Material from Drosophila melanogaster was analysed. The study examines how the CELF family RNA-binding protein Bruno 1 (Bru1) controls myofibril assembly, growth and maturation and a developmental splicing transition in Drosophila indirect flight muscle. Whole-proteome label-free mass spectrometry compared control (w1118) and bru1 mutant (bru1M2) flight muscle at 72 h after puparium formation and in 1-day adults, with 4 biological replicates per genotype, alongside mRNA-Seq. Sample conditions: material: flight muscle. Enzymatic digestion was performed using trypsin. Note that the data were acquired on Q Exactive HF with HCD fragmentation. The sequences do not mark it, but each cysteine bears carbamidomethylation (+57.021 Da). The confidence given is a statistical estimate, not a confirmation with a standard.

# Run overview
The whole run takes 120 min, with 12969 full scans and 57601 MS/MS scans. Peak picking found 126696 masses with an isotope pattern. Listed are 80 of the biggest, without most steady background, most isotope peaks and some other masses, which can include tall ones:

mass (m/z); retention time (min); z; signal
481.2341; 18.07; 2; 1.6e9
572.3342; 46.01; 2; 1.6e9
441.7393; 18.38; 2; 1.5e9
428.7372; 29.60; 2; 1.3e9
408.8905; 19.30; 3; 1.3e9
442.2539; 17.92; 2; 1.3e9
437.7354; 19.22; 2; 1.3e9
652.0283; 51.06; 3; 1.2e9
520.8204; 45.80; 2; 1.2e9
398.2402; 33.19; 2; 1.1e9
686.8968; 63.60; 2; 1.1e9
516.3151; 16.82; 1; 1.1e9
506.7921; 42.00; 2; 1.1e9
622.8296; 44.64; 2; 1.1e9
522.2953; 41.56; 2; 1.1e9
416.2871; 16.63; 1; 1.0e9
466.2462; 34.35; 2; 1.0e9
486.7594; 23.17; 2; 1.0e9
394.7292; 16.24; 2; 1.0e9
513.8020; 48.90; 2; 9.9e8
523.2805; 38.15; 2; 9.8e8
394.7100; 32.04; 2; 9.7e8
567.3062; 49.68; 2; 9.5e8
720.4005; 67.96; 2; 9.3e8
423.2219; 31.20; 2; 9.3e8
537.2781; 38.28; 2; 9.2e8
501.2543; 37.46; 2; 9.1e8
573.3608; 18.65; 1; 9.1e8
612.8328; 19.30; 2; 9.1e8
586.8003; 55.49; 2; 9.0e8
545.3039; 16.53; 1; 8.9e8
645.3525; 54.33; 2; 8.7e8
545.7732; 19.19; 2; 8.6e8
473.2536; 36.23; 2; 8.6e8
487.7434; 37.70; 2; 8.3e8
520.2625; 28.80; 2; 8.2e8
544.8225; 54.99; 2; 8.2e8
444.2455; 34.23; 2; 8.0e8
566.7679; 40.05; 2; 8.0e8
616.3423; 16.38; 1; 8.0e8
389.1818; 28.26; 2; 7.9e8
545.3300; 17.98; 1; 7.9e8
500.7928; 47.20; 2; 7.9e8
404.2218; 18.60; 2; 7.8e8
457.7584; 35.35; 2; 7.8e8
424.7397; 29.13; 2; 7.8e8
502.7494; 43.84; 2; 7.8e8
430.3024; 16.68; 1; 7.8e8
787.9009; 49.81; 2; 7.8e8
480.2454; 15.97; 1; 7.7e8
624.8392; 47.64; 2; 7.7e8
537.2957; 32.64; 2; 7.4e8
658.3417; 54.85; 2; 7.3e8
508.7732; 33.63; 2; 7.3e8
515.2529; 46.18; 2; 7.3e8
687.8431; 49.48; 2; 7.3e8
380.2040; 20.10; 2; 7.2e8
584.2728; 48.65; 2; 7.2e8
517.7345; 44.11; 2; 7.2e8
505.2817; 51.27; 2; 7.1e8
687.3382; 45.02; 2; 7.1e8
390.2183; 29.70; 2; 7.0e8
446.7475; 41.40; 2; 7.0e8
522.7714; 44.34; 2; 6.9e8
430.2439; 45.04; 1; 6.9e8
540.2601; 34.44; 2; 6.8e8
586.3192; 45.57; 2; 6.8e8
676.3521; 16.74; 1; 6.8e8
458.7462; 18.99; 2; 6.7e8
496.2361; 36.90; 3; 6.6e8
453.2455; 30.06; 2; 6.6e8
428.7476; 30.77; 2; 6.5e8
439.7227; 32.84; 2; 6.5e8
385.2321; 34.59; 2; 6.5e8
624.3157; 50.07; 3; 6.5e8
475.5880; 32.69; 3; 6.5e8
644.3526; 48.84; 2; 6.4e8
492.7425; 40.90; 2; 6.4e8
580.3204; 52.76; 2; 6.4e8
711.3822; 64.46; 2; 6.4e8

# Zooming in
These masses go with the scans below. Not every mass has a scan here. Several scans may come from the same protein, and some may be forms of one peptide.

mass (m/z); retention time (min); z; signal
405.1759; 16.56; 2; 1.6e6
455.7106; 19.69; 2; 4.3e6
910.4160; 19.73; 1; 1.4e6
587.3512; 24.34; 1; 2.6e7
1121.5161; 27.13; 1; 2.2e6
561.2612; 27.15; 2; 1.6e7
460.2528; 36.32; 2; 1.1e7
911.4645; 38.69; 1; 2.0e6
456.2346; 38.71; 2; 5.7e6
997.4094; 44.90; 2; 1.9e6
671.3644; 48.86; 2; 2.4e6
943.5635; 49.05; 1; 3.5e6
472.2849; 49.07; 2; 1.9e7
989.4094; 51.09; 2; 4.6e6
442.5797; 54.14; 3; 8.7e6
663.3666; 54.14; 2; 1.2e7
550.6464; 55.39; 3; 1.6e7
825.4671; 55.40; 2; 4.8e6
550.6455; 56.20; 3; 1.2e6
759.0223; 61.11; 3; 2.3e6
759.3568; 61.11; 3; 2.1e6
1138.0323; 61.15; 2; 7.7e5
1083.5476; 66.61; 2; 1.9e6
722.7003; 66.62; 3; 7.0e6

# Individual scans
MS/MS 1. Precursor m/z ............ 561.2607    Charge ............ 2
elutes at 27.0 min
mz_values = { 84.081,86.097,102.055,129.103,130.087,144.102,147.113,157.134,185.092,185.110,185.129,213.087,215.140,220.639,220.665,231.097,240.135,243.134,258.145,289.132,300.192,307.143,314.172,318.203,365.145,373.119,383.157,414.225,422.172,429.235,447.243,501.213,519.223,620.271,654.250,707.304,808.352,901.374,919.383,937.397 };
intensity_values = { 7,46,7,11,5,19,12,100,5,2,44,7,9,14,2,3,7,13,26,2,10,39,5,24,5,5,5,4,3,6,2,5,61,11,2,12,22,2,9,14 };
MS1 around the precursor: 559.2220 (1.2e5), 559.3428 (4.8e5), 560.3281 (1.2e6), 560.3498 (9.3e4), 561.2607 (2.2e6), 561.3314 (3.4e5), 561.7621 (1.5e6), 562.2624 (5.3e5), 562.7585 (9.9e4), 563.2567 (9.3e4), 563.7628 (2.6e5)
Candidate: ALETSTPDCK (confidence 0.99)
What each peak is:
  157.13 a2
  519.22 y4
  86.10 immonium L/I
  185.13 b2
  307.14 y2
  808.35 y7
  937.40 y8
  243.13 internal LE
  707.30 y6
  147.11 y1
  620.27 y5
  129.10 y1-H2O
  215.14 internal LE-CO
  919.38 y8-H2O
  84.08 immonium K-NH3
  213.09 internal PD
  102.06 immonium E
  373.12 internal PDC
  501.21 y4-H2O
  314.17 b3
  130.09 y1-NH3
  185.09 internal PD-CO
  231.10 internal ET
  422.17 y3
  289.13 y2-H2O

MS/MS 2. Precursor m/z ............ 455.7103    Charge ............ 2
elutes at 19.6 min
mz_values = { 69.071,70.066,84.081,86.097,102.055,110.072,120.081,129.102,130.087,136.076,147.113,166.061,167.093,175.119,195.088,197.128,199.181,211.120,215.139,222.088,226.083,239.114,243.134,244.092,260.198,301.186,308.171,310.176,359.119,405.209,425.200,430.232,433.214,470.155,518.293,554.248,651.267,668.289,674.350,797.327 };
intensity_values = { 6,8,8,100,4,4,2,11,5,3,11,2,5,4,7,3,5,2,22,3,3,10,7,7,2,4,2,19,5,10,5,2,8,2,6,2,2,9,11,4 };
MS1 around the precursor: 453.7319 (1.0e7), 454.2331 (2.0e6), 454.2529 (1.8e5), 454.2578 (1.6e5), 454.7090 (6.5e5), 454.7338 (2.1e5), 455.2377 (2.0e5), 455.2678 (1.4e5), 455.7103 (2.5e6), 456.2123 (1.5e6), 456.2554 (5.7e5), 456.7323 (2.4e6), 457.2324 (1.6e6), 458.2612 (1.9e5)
Candidate: IENEDYK (confidence 0.99)
What each peak is:
  86.10 immonium L/I
  215.14 a2
  310.18 y2
  129.10 y1-H2O
  147.11 y1
  668.29 y5
  84.08 immonium K-NH3
  243.13 b2
  244.09 internal EN
  359.12 internal NED
  130.09 y1-NH3
  425.20 y3
  102.06 immonium E
  797.33 y6
  136.08 immonium Y
  226.08 internal EN-H2O
  554.25 y4
  651.27 y5-NH3

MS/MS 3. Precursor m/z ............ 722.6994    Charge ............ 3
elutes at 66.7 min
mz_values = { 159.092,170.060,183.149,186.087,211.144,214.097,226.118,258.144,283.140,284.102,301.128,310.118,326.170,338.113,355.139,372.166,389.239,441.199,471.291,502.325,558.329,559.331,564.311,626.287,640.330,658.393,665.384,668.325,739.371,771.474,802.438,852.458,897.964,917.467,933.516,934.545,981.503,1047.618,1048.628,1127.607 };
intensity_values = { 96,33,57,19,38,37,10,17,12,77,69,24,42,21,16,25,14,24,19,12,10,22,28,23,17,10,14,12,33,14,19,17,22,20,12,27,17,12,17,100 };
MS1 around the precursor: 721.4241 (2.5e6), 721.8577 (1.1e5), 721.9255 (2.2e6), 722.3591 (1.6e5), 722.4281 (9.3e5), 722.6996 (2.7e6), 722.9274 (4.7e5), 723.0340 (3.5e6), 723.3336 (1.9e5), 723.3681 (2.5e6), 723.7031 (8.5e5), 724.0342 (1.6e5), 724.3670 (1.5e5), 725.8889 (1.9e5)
Candidate: WNAPLDDGGLPIDHYIIEK (confidence 0.90)
What each peak is:
  1127.61 y9
  159.09 immonium W
  284.10 b2-NH3
  301.13 b2
  183.15 internal PL-CO
  326.17 internal PLD
  211.14 internal PL
  739.37 internal PIDHYI
  564.31 y9++
  372.17 b3
  441.20 internal PLDD
  626.29 internal PIDHY
  897.96 y16++
  917.47 y7
  802.44 y6
  186.09 internal NA
  981.50 y18-H2O++
  258.14 y2-H2O
  355.14 b3-NH3
  389.24 y3
  665.38 y5
  502.33 y4
  283.14 internal NAP

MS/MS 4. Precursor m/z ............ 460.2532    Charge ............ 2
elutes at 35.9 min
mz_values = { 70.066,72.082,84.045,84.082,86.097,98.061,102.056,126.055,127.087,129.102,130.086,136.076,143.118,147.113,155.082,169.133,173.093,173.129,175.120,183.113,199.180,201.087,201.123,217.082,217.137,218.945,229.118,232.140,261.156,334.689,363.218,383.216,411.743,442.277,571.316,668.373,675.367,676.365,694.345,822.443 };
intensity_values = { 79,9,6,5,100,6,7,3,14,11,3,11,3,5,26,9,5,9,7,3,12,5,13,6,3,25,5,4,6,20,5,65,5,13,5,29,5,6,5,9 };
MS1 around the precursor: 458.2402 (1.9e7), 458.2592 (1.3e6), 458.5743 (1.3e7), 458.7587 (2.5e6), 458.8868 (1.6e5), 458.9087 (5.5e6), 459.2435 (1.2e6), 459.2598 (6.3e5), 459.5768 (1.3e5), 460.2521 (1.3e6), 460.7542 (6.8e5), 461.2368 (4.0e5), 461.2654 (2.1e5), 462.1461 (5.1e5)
Candidate: PGPPEGPLR (confidence 0.99)
What each peak is:
  86.10 immonium L/I
  70.07 immonium P
  383.22 y7++
  668.37 y6
  155.08 b2
  334.69 y6++
  127.09 a2
  442.28 y4
  822.44 y8
  102.06 immonium E
  175.12 y1
  84.05 immonium E-H2O
  571.32 y5

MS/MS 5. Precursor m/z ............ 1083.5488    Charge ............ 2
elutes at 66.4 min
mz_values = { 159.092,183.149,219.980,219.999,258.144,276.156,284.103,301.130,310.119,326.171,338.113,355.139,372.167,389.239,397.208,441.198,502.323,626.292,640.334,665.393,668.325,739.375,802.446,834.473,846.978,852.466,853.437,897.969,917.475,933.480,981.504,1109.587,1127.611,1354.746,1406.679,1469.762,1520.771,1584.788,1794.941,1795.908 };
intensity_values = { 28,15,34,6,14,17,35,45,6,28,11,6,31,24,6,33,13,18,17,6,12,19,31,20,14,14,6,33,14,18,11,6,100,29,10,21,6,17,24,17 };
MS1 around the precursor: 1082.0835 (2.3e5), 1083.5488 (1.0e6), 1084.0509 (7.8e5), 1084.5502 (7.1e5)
The same neutral mass as scan 3, at another charge and at about the same time. The peaks in common include that scan's b3, y3, y4, y5, y6, y7, y9 and y16++.
Candidate: WNAPLDDGGLPIDHYIIEK (confidence 0.99)
What each peak is:
  1127.61 y9
  301.13 b2
  284.10 b2-NH3
  441.20 internal PLDD
  897.97 y16++
  802.45 y6
  372.17 b3
  1354.75 y12
  326.17 internal PLD
  159.09 immonium W
  389.24 y3
  1794.94 y16
  1469.76 y13
  739.38 internal PIDHYI
  626.29 internal PIDHY
  933.48 y17++
  276.16 y2
  1584.79 y14
  917.48 y7
  258.14 y2-H2O
  502.32 y4
  981.50 y18-H2O++
  355.14 b3-NH3
  665.39 y5
  397.21 internal APLD

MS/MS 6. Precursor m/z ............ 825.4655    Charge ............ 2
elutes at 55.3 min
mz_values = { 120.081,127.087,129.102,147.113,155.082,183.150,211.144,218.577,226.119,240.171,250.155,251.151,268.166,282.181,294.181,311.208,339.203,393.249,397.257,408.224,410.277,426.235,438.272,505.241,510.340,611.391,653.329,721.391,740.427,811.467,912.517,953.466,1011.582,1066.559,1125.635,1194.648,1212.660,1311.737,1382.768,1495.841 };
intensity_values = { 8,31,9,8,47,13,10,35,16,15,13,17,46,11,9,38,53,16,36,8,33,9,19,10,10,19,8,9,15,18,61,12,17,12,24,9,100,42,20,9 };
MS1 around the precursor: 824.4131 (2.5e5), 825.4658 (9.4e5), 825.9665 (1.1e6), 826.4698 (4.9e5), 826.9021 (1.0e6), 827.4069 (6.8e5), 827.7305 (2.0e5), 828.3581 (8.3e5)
Candidate: GPLAVSNVTAETLHLK (confidence 0.99)
What each peak is:
  1212.66 y11
  912.52 y8
  339.20 b4
  155.08 b2
  268.17 b3
  1311.74 y12
  311.21 a4
  397.26 y3
  410.28 a5
  127.09 a2
  1125.64 y10
  1382.77 y13
  438.27 b5
  611.39 y5
  811.47 y7
  251.15 internal LH
  1011.58 y9
  240.17 a3
  740.43 y6
  183.15 internal PL-CO
  250.16 b3-H2O
  282.18 internal PLA
  510.34 y4
  211.14 internal PL
  721.39 b8-NH3
  1495.84 y14
  1194.65 y11-H2O
  129.10 y1-H2O
  147.11 y1

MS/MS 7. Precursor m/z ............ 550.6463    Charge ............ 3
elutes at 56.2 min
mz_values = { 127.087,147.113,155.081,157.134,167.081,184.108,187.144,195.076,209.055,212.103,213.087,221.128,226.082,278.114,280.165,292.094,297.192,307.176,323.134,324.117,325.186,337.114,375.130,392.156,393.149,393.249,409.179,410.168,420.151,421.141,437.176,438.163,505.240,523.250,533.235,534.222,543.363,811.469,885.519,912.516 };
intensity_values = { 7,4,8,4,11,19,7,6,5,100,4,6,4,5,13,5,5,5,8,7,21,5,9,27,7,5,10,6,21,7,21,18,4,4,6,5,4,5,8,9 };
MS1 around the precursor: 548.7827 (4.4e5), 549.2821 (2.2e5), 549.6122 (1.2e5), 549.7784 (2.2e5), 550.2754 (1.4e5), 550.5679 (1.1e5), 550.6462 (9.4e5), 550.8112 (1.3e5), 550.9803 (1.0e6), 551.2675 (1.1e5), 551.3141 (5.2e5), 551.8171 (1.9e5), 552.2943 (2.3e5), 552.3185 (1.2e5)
Same neutral mass as scan 6, at another charge. Shared peaks include scan 6's b2, y1, y7 and y8.
Candidate: GPLAVSNVTAETLHLK (confidence 0.90)
What each peak is:
  912.52 y8
  155.08 b2
  127.09 a2
  811.47 y7
  297.19 y5-H2O++
  147.11 y1

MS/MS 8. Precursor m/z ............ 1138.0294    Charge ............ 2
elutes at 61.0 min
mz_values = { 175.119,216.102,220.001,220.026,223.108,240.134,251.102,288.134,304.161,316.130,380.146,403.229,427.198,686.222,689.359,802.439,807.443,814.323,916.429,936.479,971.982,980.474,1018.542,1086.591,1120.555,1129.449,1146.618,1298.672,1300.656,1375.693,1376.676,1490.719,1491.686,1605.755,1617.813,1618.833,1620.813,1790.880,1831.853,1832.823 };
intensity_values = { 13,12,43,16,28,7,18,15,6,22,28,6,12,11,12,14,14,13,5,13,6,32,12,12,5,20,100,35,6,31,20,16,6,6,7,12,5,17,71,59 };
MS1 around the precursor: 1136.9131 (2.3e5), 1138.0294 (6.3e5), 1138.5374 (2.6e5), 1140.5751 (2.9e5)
Candidate: WEKPEDDGGDPIEQYLVER (confidence 0.99)
What each peak is:
  1146.62 y9
  1831.85 y16
  980.47 y17++
  1375.69 y12
  316.13 b2
  1129.45 b10
  1490.72 y13
  288.13 a2
  807.44 y6
  936.48 y7
  175.12 y1
  427.20 b3-NH3
  1300.66 y11-H2O
  1605.76 y14
  403.23 y3
  304.16 y2
  916.43 y16++

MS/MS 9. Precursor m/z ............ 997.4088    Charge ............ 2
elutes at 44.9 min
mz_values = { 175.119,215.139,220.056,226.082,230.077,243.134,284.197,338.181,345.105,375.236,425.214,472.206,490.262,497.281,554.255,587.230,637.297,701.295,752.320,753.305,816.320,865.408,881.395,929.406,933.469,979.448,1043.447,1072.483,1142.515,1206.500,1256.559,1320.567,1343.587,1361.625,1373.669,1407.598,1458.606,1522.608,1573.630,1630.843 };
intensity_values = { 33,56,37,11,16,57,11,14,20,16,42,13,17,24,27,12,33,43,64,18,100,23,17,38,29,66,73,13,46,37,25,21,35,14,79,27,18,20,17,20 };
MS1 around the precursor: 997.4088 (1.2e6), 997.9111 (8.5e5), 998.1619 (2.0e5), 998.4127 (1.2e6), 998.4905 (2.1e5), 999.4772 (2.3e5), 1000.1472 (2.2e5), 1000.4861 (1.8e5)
Candidate: LENDDSNYNIDM(+15.99)ESYR (confidence 0.99)
What each peak is:
  816.32 y6
  1043.45 y8
  979.45 y8-CH4SO
  752.32 y6-CH4SO
  243.13 b2
  215.14 a2
  1142.52 y9-CH4SO
  701.30 y5
  425.21 y3
  929.41 y7
  1206.50 y9
  1343.59 y11-CH4SO
  175.12 y1
  637.30 y5-CH4SO
  1407.60 y11
  554.26 y4
  1256.56 y10-CH4SO
  865.41 y7-CH4SO
  1320.57 y10
  345.11 internal NDD
  1522.61 y12
  753.31 y12-NH3++
  1458.61 y12-CH4SO
  230.08 internal ND
  338.18 y2
  472.21 b4
  587.23 b5

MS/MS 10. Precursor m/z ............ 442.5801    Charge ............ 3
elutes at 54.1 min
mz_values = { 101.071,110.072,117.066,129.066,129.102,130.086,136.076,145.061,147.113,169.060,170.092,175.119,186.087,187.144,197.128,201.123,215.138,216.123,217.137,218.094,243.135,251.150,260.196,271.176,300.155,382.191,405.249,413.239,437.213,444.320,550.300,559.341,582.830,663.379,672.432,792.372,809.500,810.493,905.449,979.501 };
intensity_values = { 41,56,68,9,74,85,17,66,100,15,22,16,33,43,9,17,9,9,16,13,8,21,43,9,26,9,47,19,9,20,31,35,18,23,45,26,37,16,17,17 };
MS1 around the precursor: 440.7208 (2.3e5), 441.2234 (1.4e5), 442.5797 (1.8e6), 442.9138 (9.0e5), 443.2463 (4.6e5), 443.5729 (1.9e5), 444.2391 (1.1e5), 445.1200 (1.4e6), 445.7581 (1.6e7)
Candidate: SGQMLHIDALIK (confidence 0.99)
What each peak is:
  147.11 y1
  130.09 y1-NH3
  129.10 y1-H2O
  117.07 a2
  145.06 b2
  110.07 immonium H
  405.25 y7++
  672.43 y6
  187.14 y3++
  260.20 y2
  101.07 immonium Q
  809.50 y7
  559.34 y5
  186.09 internal GQ
  300.16 internal IDA
  251.15 internal LH
  444.32 y4
  413.24 internal IDAL
  582.83 y10-NH3++
  382.19 internal MLH
  437.21 internal HIDA

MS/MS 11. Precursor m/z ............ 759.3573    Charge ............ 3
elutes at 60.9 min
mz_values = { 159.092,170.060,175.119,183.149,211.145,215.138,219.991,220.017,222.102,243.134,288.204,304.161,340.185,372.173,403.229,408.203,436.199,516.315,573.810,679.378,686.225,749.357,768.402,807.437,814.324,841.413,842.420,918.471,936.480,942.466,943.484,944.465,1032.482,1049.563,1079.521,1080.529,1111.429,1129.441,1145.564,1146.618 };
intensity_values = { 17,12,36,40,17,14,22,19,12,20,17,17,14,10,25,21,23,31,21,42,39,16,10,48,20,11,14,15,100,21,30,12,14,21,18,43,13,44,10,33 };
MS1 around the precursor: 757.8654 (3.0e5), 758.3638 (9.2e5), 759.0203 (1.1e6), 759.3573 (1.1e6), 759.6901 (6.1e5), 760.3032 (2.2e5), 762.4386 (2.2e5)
Candidate: WEKPEDDGGDPIEQYLVER with an M+1 precursor (confidence 0.99)
What each peak is:
  936.48 y7
  807.44 y6
  1129.44 b10
  679.38 y5
  183.15 internal PI-CO
  175.12 y1
  1146.62 y9
  516.32 y4
  403.23 y3
  1049.56 y8
  573.81 y9++
  243.13 internal IE
  211.15 internal PI
  159.09 immonium W
  304.16 y2
  918.47 y7-H2O
  340.19 internal PIE
  215.14 internal IE-CO
  1111.43 b10-H2O

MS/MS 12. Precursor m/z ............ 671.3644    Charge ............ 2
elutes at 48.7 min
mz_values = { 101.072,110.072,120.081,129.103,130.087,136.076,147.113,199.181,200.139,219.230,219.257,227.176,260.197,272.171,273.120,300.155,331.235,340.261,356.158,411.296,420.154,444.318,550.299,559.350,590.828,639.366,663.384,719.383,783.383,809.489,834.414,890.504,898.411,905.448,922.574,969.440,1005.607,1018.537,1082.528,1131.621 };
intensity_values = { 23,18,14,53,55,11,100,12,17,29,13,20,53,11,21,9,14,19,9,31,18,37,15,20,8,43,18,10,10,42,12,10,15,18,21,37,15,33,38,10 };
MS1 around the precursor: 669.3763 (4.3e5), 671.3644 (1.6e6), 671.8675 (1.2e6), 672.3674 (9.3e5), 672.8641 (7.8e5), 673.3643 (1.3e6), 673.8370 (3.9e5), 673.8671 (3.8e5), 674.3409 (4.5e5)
Relative to scan 10, the neutral mass is about 16.00 Da heavier. Recurring here: scan 10's y1, y2, y4, y5 and y7.
Candidate: SGQM(+15.99)LHIDALIK (confidence 0.99)
What each peak is:
  147.11 y1
  130.09 y1-NH3
  260.20 y2
  129.10 y1-H2O
  639.37 precursor-CH4SO++
  809.49 y7
  1082.53 b10
  444.32 y4
  969.44 b9
  1018.54 b10-CH4SO
  101.07 immonium Q
  273.12 b3
  922.57 y8
  559.35 y5
  227.18 internal LI
  110.07 immonium H
  420.15 b4
  905.45 b9-CH4SO
  898.41 b8
  1005.61 y9-CH4SO
  199.18 internal LI-CO
  834.41 b8-CH4SO
  783.38 b7
  1131.62 b11-CH4SO
  719.38 b7-CH4SO
  356.16 b4-CH4SO
  300.16 internal IDA
  590.83 y10-NH3++

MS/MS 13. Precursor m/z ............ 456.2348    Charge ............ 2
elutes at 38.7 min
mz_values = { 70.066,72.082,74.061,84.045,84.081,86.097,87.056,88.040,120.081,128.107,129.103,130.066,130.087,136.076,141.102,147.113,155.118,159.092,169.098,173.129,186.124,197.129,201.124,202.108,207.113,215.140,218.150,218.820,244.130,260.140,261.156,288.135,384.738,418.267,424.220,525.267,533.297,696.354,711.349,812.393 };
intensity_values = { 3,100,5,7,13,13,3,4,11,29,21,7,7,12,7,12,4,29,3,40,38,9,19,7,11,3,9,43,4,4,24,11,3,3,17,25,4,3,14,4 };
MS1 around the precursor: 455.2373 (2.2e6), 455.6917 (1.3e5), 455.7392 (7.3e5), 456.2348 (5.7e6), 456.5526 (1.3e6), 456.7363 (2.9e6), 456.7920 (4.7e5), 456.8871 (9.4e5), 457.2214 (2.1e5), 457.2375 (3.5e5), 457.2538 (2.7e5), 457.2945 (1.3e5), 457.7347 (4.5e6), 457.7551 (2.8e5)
Candidate: VTWTYNK (confidence 0.99)
What each peak is:
  72.08 immonium V
  173.13 a2
  159.09 immonium W
  525.27 y4
  261.16 y2
  129.10 y1-H2O
  201.12 b2
  424.22 y3
  711.35 y5
  84.08 immonium K-NH3
  147.11 y1
  136.08 immonium Y
  288.14 internal TW
  130.09 y1-NH3
  74.06 immonium T
  244.13 y2-NH3
  260.14 internal TW-CO
  812.39 y6
  87.06 immonium N

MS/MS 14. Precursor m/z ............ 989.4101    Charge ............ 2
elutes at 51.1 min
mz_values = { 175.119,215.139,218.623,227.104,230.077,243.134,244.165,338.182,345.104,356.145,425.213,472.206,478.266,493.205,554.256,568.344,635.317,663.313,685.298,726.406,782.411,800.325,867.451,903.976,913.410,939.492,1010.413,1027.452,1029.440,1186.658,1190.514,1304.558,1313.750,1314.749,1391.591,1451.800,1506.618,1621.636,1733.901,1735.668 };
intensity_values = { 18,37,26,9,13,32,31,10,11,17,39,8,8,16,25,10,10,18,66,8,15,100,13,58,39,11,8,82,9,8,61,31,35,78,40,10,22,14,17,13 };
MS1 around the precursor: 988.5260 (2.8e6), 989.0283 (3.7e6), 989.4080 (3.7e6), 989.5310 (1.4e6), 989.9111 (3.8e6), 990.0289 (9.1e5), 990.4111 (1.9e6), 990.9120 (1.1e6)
Relative to scan 9, this peptide measures about 16.00 Da lighter. Recurring here: scan 9's b2, b4, y1, y2, y3 and y4. Moved by the same mass: that scan's y5 to 685.30, y6 to 800.33, y7 to 913.41, y8 to 1027.45, y9 to 1190.51.
Candidate: LENDDSNYNIDMESYR (confidence 0.99)
What each peak is:
  800.33 y6
  1027.45 y8
  685.30 y5
  1190.51 y9
  1391.59 y11
  425.21 y3
  913.41 y7
  215.14 a2
  243.13 b2
  1304.56 y10
  554.26 y4
  1506.62 y12
  175.12 y1
  1621.64 y13
  230.08 internal ND
  345.10 internal NDD
  338.18 y2
  472.21 b4

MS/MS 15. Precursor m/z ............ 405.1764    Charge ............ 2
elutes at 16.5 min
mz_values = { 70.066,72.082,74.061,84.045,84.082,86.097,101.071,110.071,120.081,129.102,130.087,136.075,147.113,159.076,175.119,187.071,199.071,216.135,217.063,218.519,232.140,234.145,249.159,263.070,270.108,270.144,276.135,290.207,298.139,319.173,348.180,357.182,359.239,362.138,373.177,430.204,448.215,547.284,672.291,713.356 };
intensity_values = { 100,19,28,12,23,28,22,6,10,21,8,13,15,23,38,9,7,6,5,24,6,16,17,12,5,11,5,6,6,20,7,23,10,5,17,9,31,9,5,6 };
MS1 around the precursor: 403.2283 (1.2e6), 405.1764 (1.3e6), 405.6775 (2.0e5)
Candidate: M(+15.99)DVESGR (confidence 0.99)
What each peak is:
  175.12 y1
  448.22 y4
  319.17 y3
  72.08 immonium V
  373.18 precursor-CH4SO++
  84.05 immonium E-H2O
  263.07 b2
  547.28 y5
  430.20 y4-H2O
  199.07 b2-CH4SO
  298.14 b3-CH4SO
  232.14 y2
  362.14 b3

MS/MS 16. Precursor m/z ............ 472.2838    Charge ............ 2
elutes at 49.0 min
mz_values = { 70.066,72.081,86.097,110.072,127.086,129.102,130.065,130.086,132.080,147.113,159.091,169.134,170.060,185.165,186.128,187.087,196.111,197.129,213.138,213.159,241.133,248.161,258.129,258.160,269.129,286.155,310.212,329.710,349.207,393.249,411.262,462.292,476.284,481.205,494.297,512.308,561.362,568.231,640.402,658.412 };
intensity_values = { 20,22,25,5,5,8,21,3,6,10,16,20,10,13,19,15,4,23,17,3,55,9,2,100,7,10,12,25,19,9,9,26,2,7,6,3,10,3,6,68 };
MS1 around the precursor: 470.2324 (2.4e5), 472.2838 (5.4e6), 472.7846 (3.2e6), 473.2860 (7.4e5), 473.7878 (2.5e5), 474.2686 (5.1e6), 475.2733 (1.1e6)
Candidate: WVPVLTTK (confidence 0.99)
What each peak is:
  258.16 a2
  658.41 y6
  462.29 y4
  329.71 y6++
  86.10 immonium L/I
  197.13 internal VP
  72.08 immonium V
  70.07 immonium P
  169.13 internal VP-CO
  349.21 y3
  159.09 immonium W
  185.17 internal VL-CO
  310.21 internal PVL
  286.16 b2
  147.11 y1
  561.36 y5
  411.26 internal PVLT
  248.16 y2
  129.10 y1-H2O
  640.40 y6-H2O
  213.16 internal VL
  130.09 y1-NH3
  512.31 internal PVLTT

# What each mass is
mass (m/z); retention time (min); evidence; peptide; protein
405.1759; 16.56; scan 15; M(+15.99)DVESGR; Bent, isoform I (L0MN91)
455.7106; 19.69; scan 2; IENEDYK; Bent, isoform I (L0MN91)
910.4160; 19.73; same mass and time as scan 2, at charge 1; IENEDYK; Bent, isoform I (L0MN91)
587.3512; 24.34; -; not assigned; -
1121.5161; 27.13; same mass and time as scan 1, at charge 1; ALETSTPDCK; Bent, isoform I (L0MN91)
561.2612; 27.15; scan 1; ALETSTPDCK; Bent, isoform I (L0MN91)
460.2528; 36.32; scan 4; PGPPEGPLR; Bent, isoform I (L0MN91)
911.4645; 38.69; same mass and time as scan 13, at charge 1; VTWTYNK; Bent, isoform I (L0MN91)
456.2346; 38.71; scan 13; VTWTYNK; Bent, isoform I (L0MN91)
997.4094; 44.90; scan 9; LENDDSNYNIDM(+15.99)ESYR; Bent, isoform I (L0MN91)
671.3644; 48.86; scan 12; SGQM(+15.99)LHIDALIK; Bent, isoform I (L0MN91)
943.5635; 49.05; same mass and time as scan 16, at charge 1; WVPVLTTK; Bent, isoform I (L0MN91)
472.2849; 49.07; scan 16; WVPVLTTK; Bent, isoform I (L0MN91)
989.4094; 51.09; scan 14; LENDDSNYNIDMESYR; Bent, isoform I (L0MN91)
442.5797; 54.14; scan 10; SGQMLHIDALIK; Bent, isoform I (L0MN91)
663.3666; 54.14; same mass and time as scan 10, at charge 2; SGQMLHIDALIK; Bent, isoform I (L0MN91)
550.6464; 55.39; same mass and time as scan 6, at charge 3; GPLAVSNVTAETLHLK; Bent, isoform I (L0MN91)
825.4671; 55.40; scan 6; GPLAVSNVTAETLHLK; Bent, isoform I (L0MN91)
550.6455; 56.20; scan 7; GPLAVSNVTAETLHLK; Bent, isoform I (L0MN91)
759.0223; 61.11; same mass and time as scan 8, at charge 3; WEKPEDDGGDPIEQYLVER; Bent, isoform I (L0MN91)
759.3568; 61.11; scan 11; WEKPEDDGGDPIEQYLVER with an M+1 precursor; Bent, isoform I (L0MN91)
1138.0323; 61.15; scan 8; WEKPEDDGGDPIEQYLVER; Bent, isoform I (L0MN91)
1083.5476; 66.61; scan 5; WNAPLDDGGLPIDHYIIEK; Bent, isoform I (L0MN91)
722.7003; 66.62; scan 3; WNAPLDDGGLPIDHYIIEK; Bent, isoform I (L0MN91)

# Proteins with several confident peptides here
- Scans 1, 2, 3, 4, 5, 6, 7, 8, 9, 10, 11, 12, 13, 14, 15 and 16: 11 peptides of Bent, isoform I (bt, L0MN91). These scans cover residues 3742-3753, 3760-3766, 3777-3783, 3827-3861, 3869-3876, 3971-3980, 4064-4079, 4118-4126 and 4139-4164 of its 8866 residues.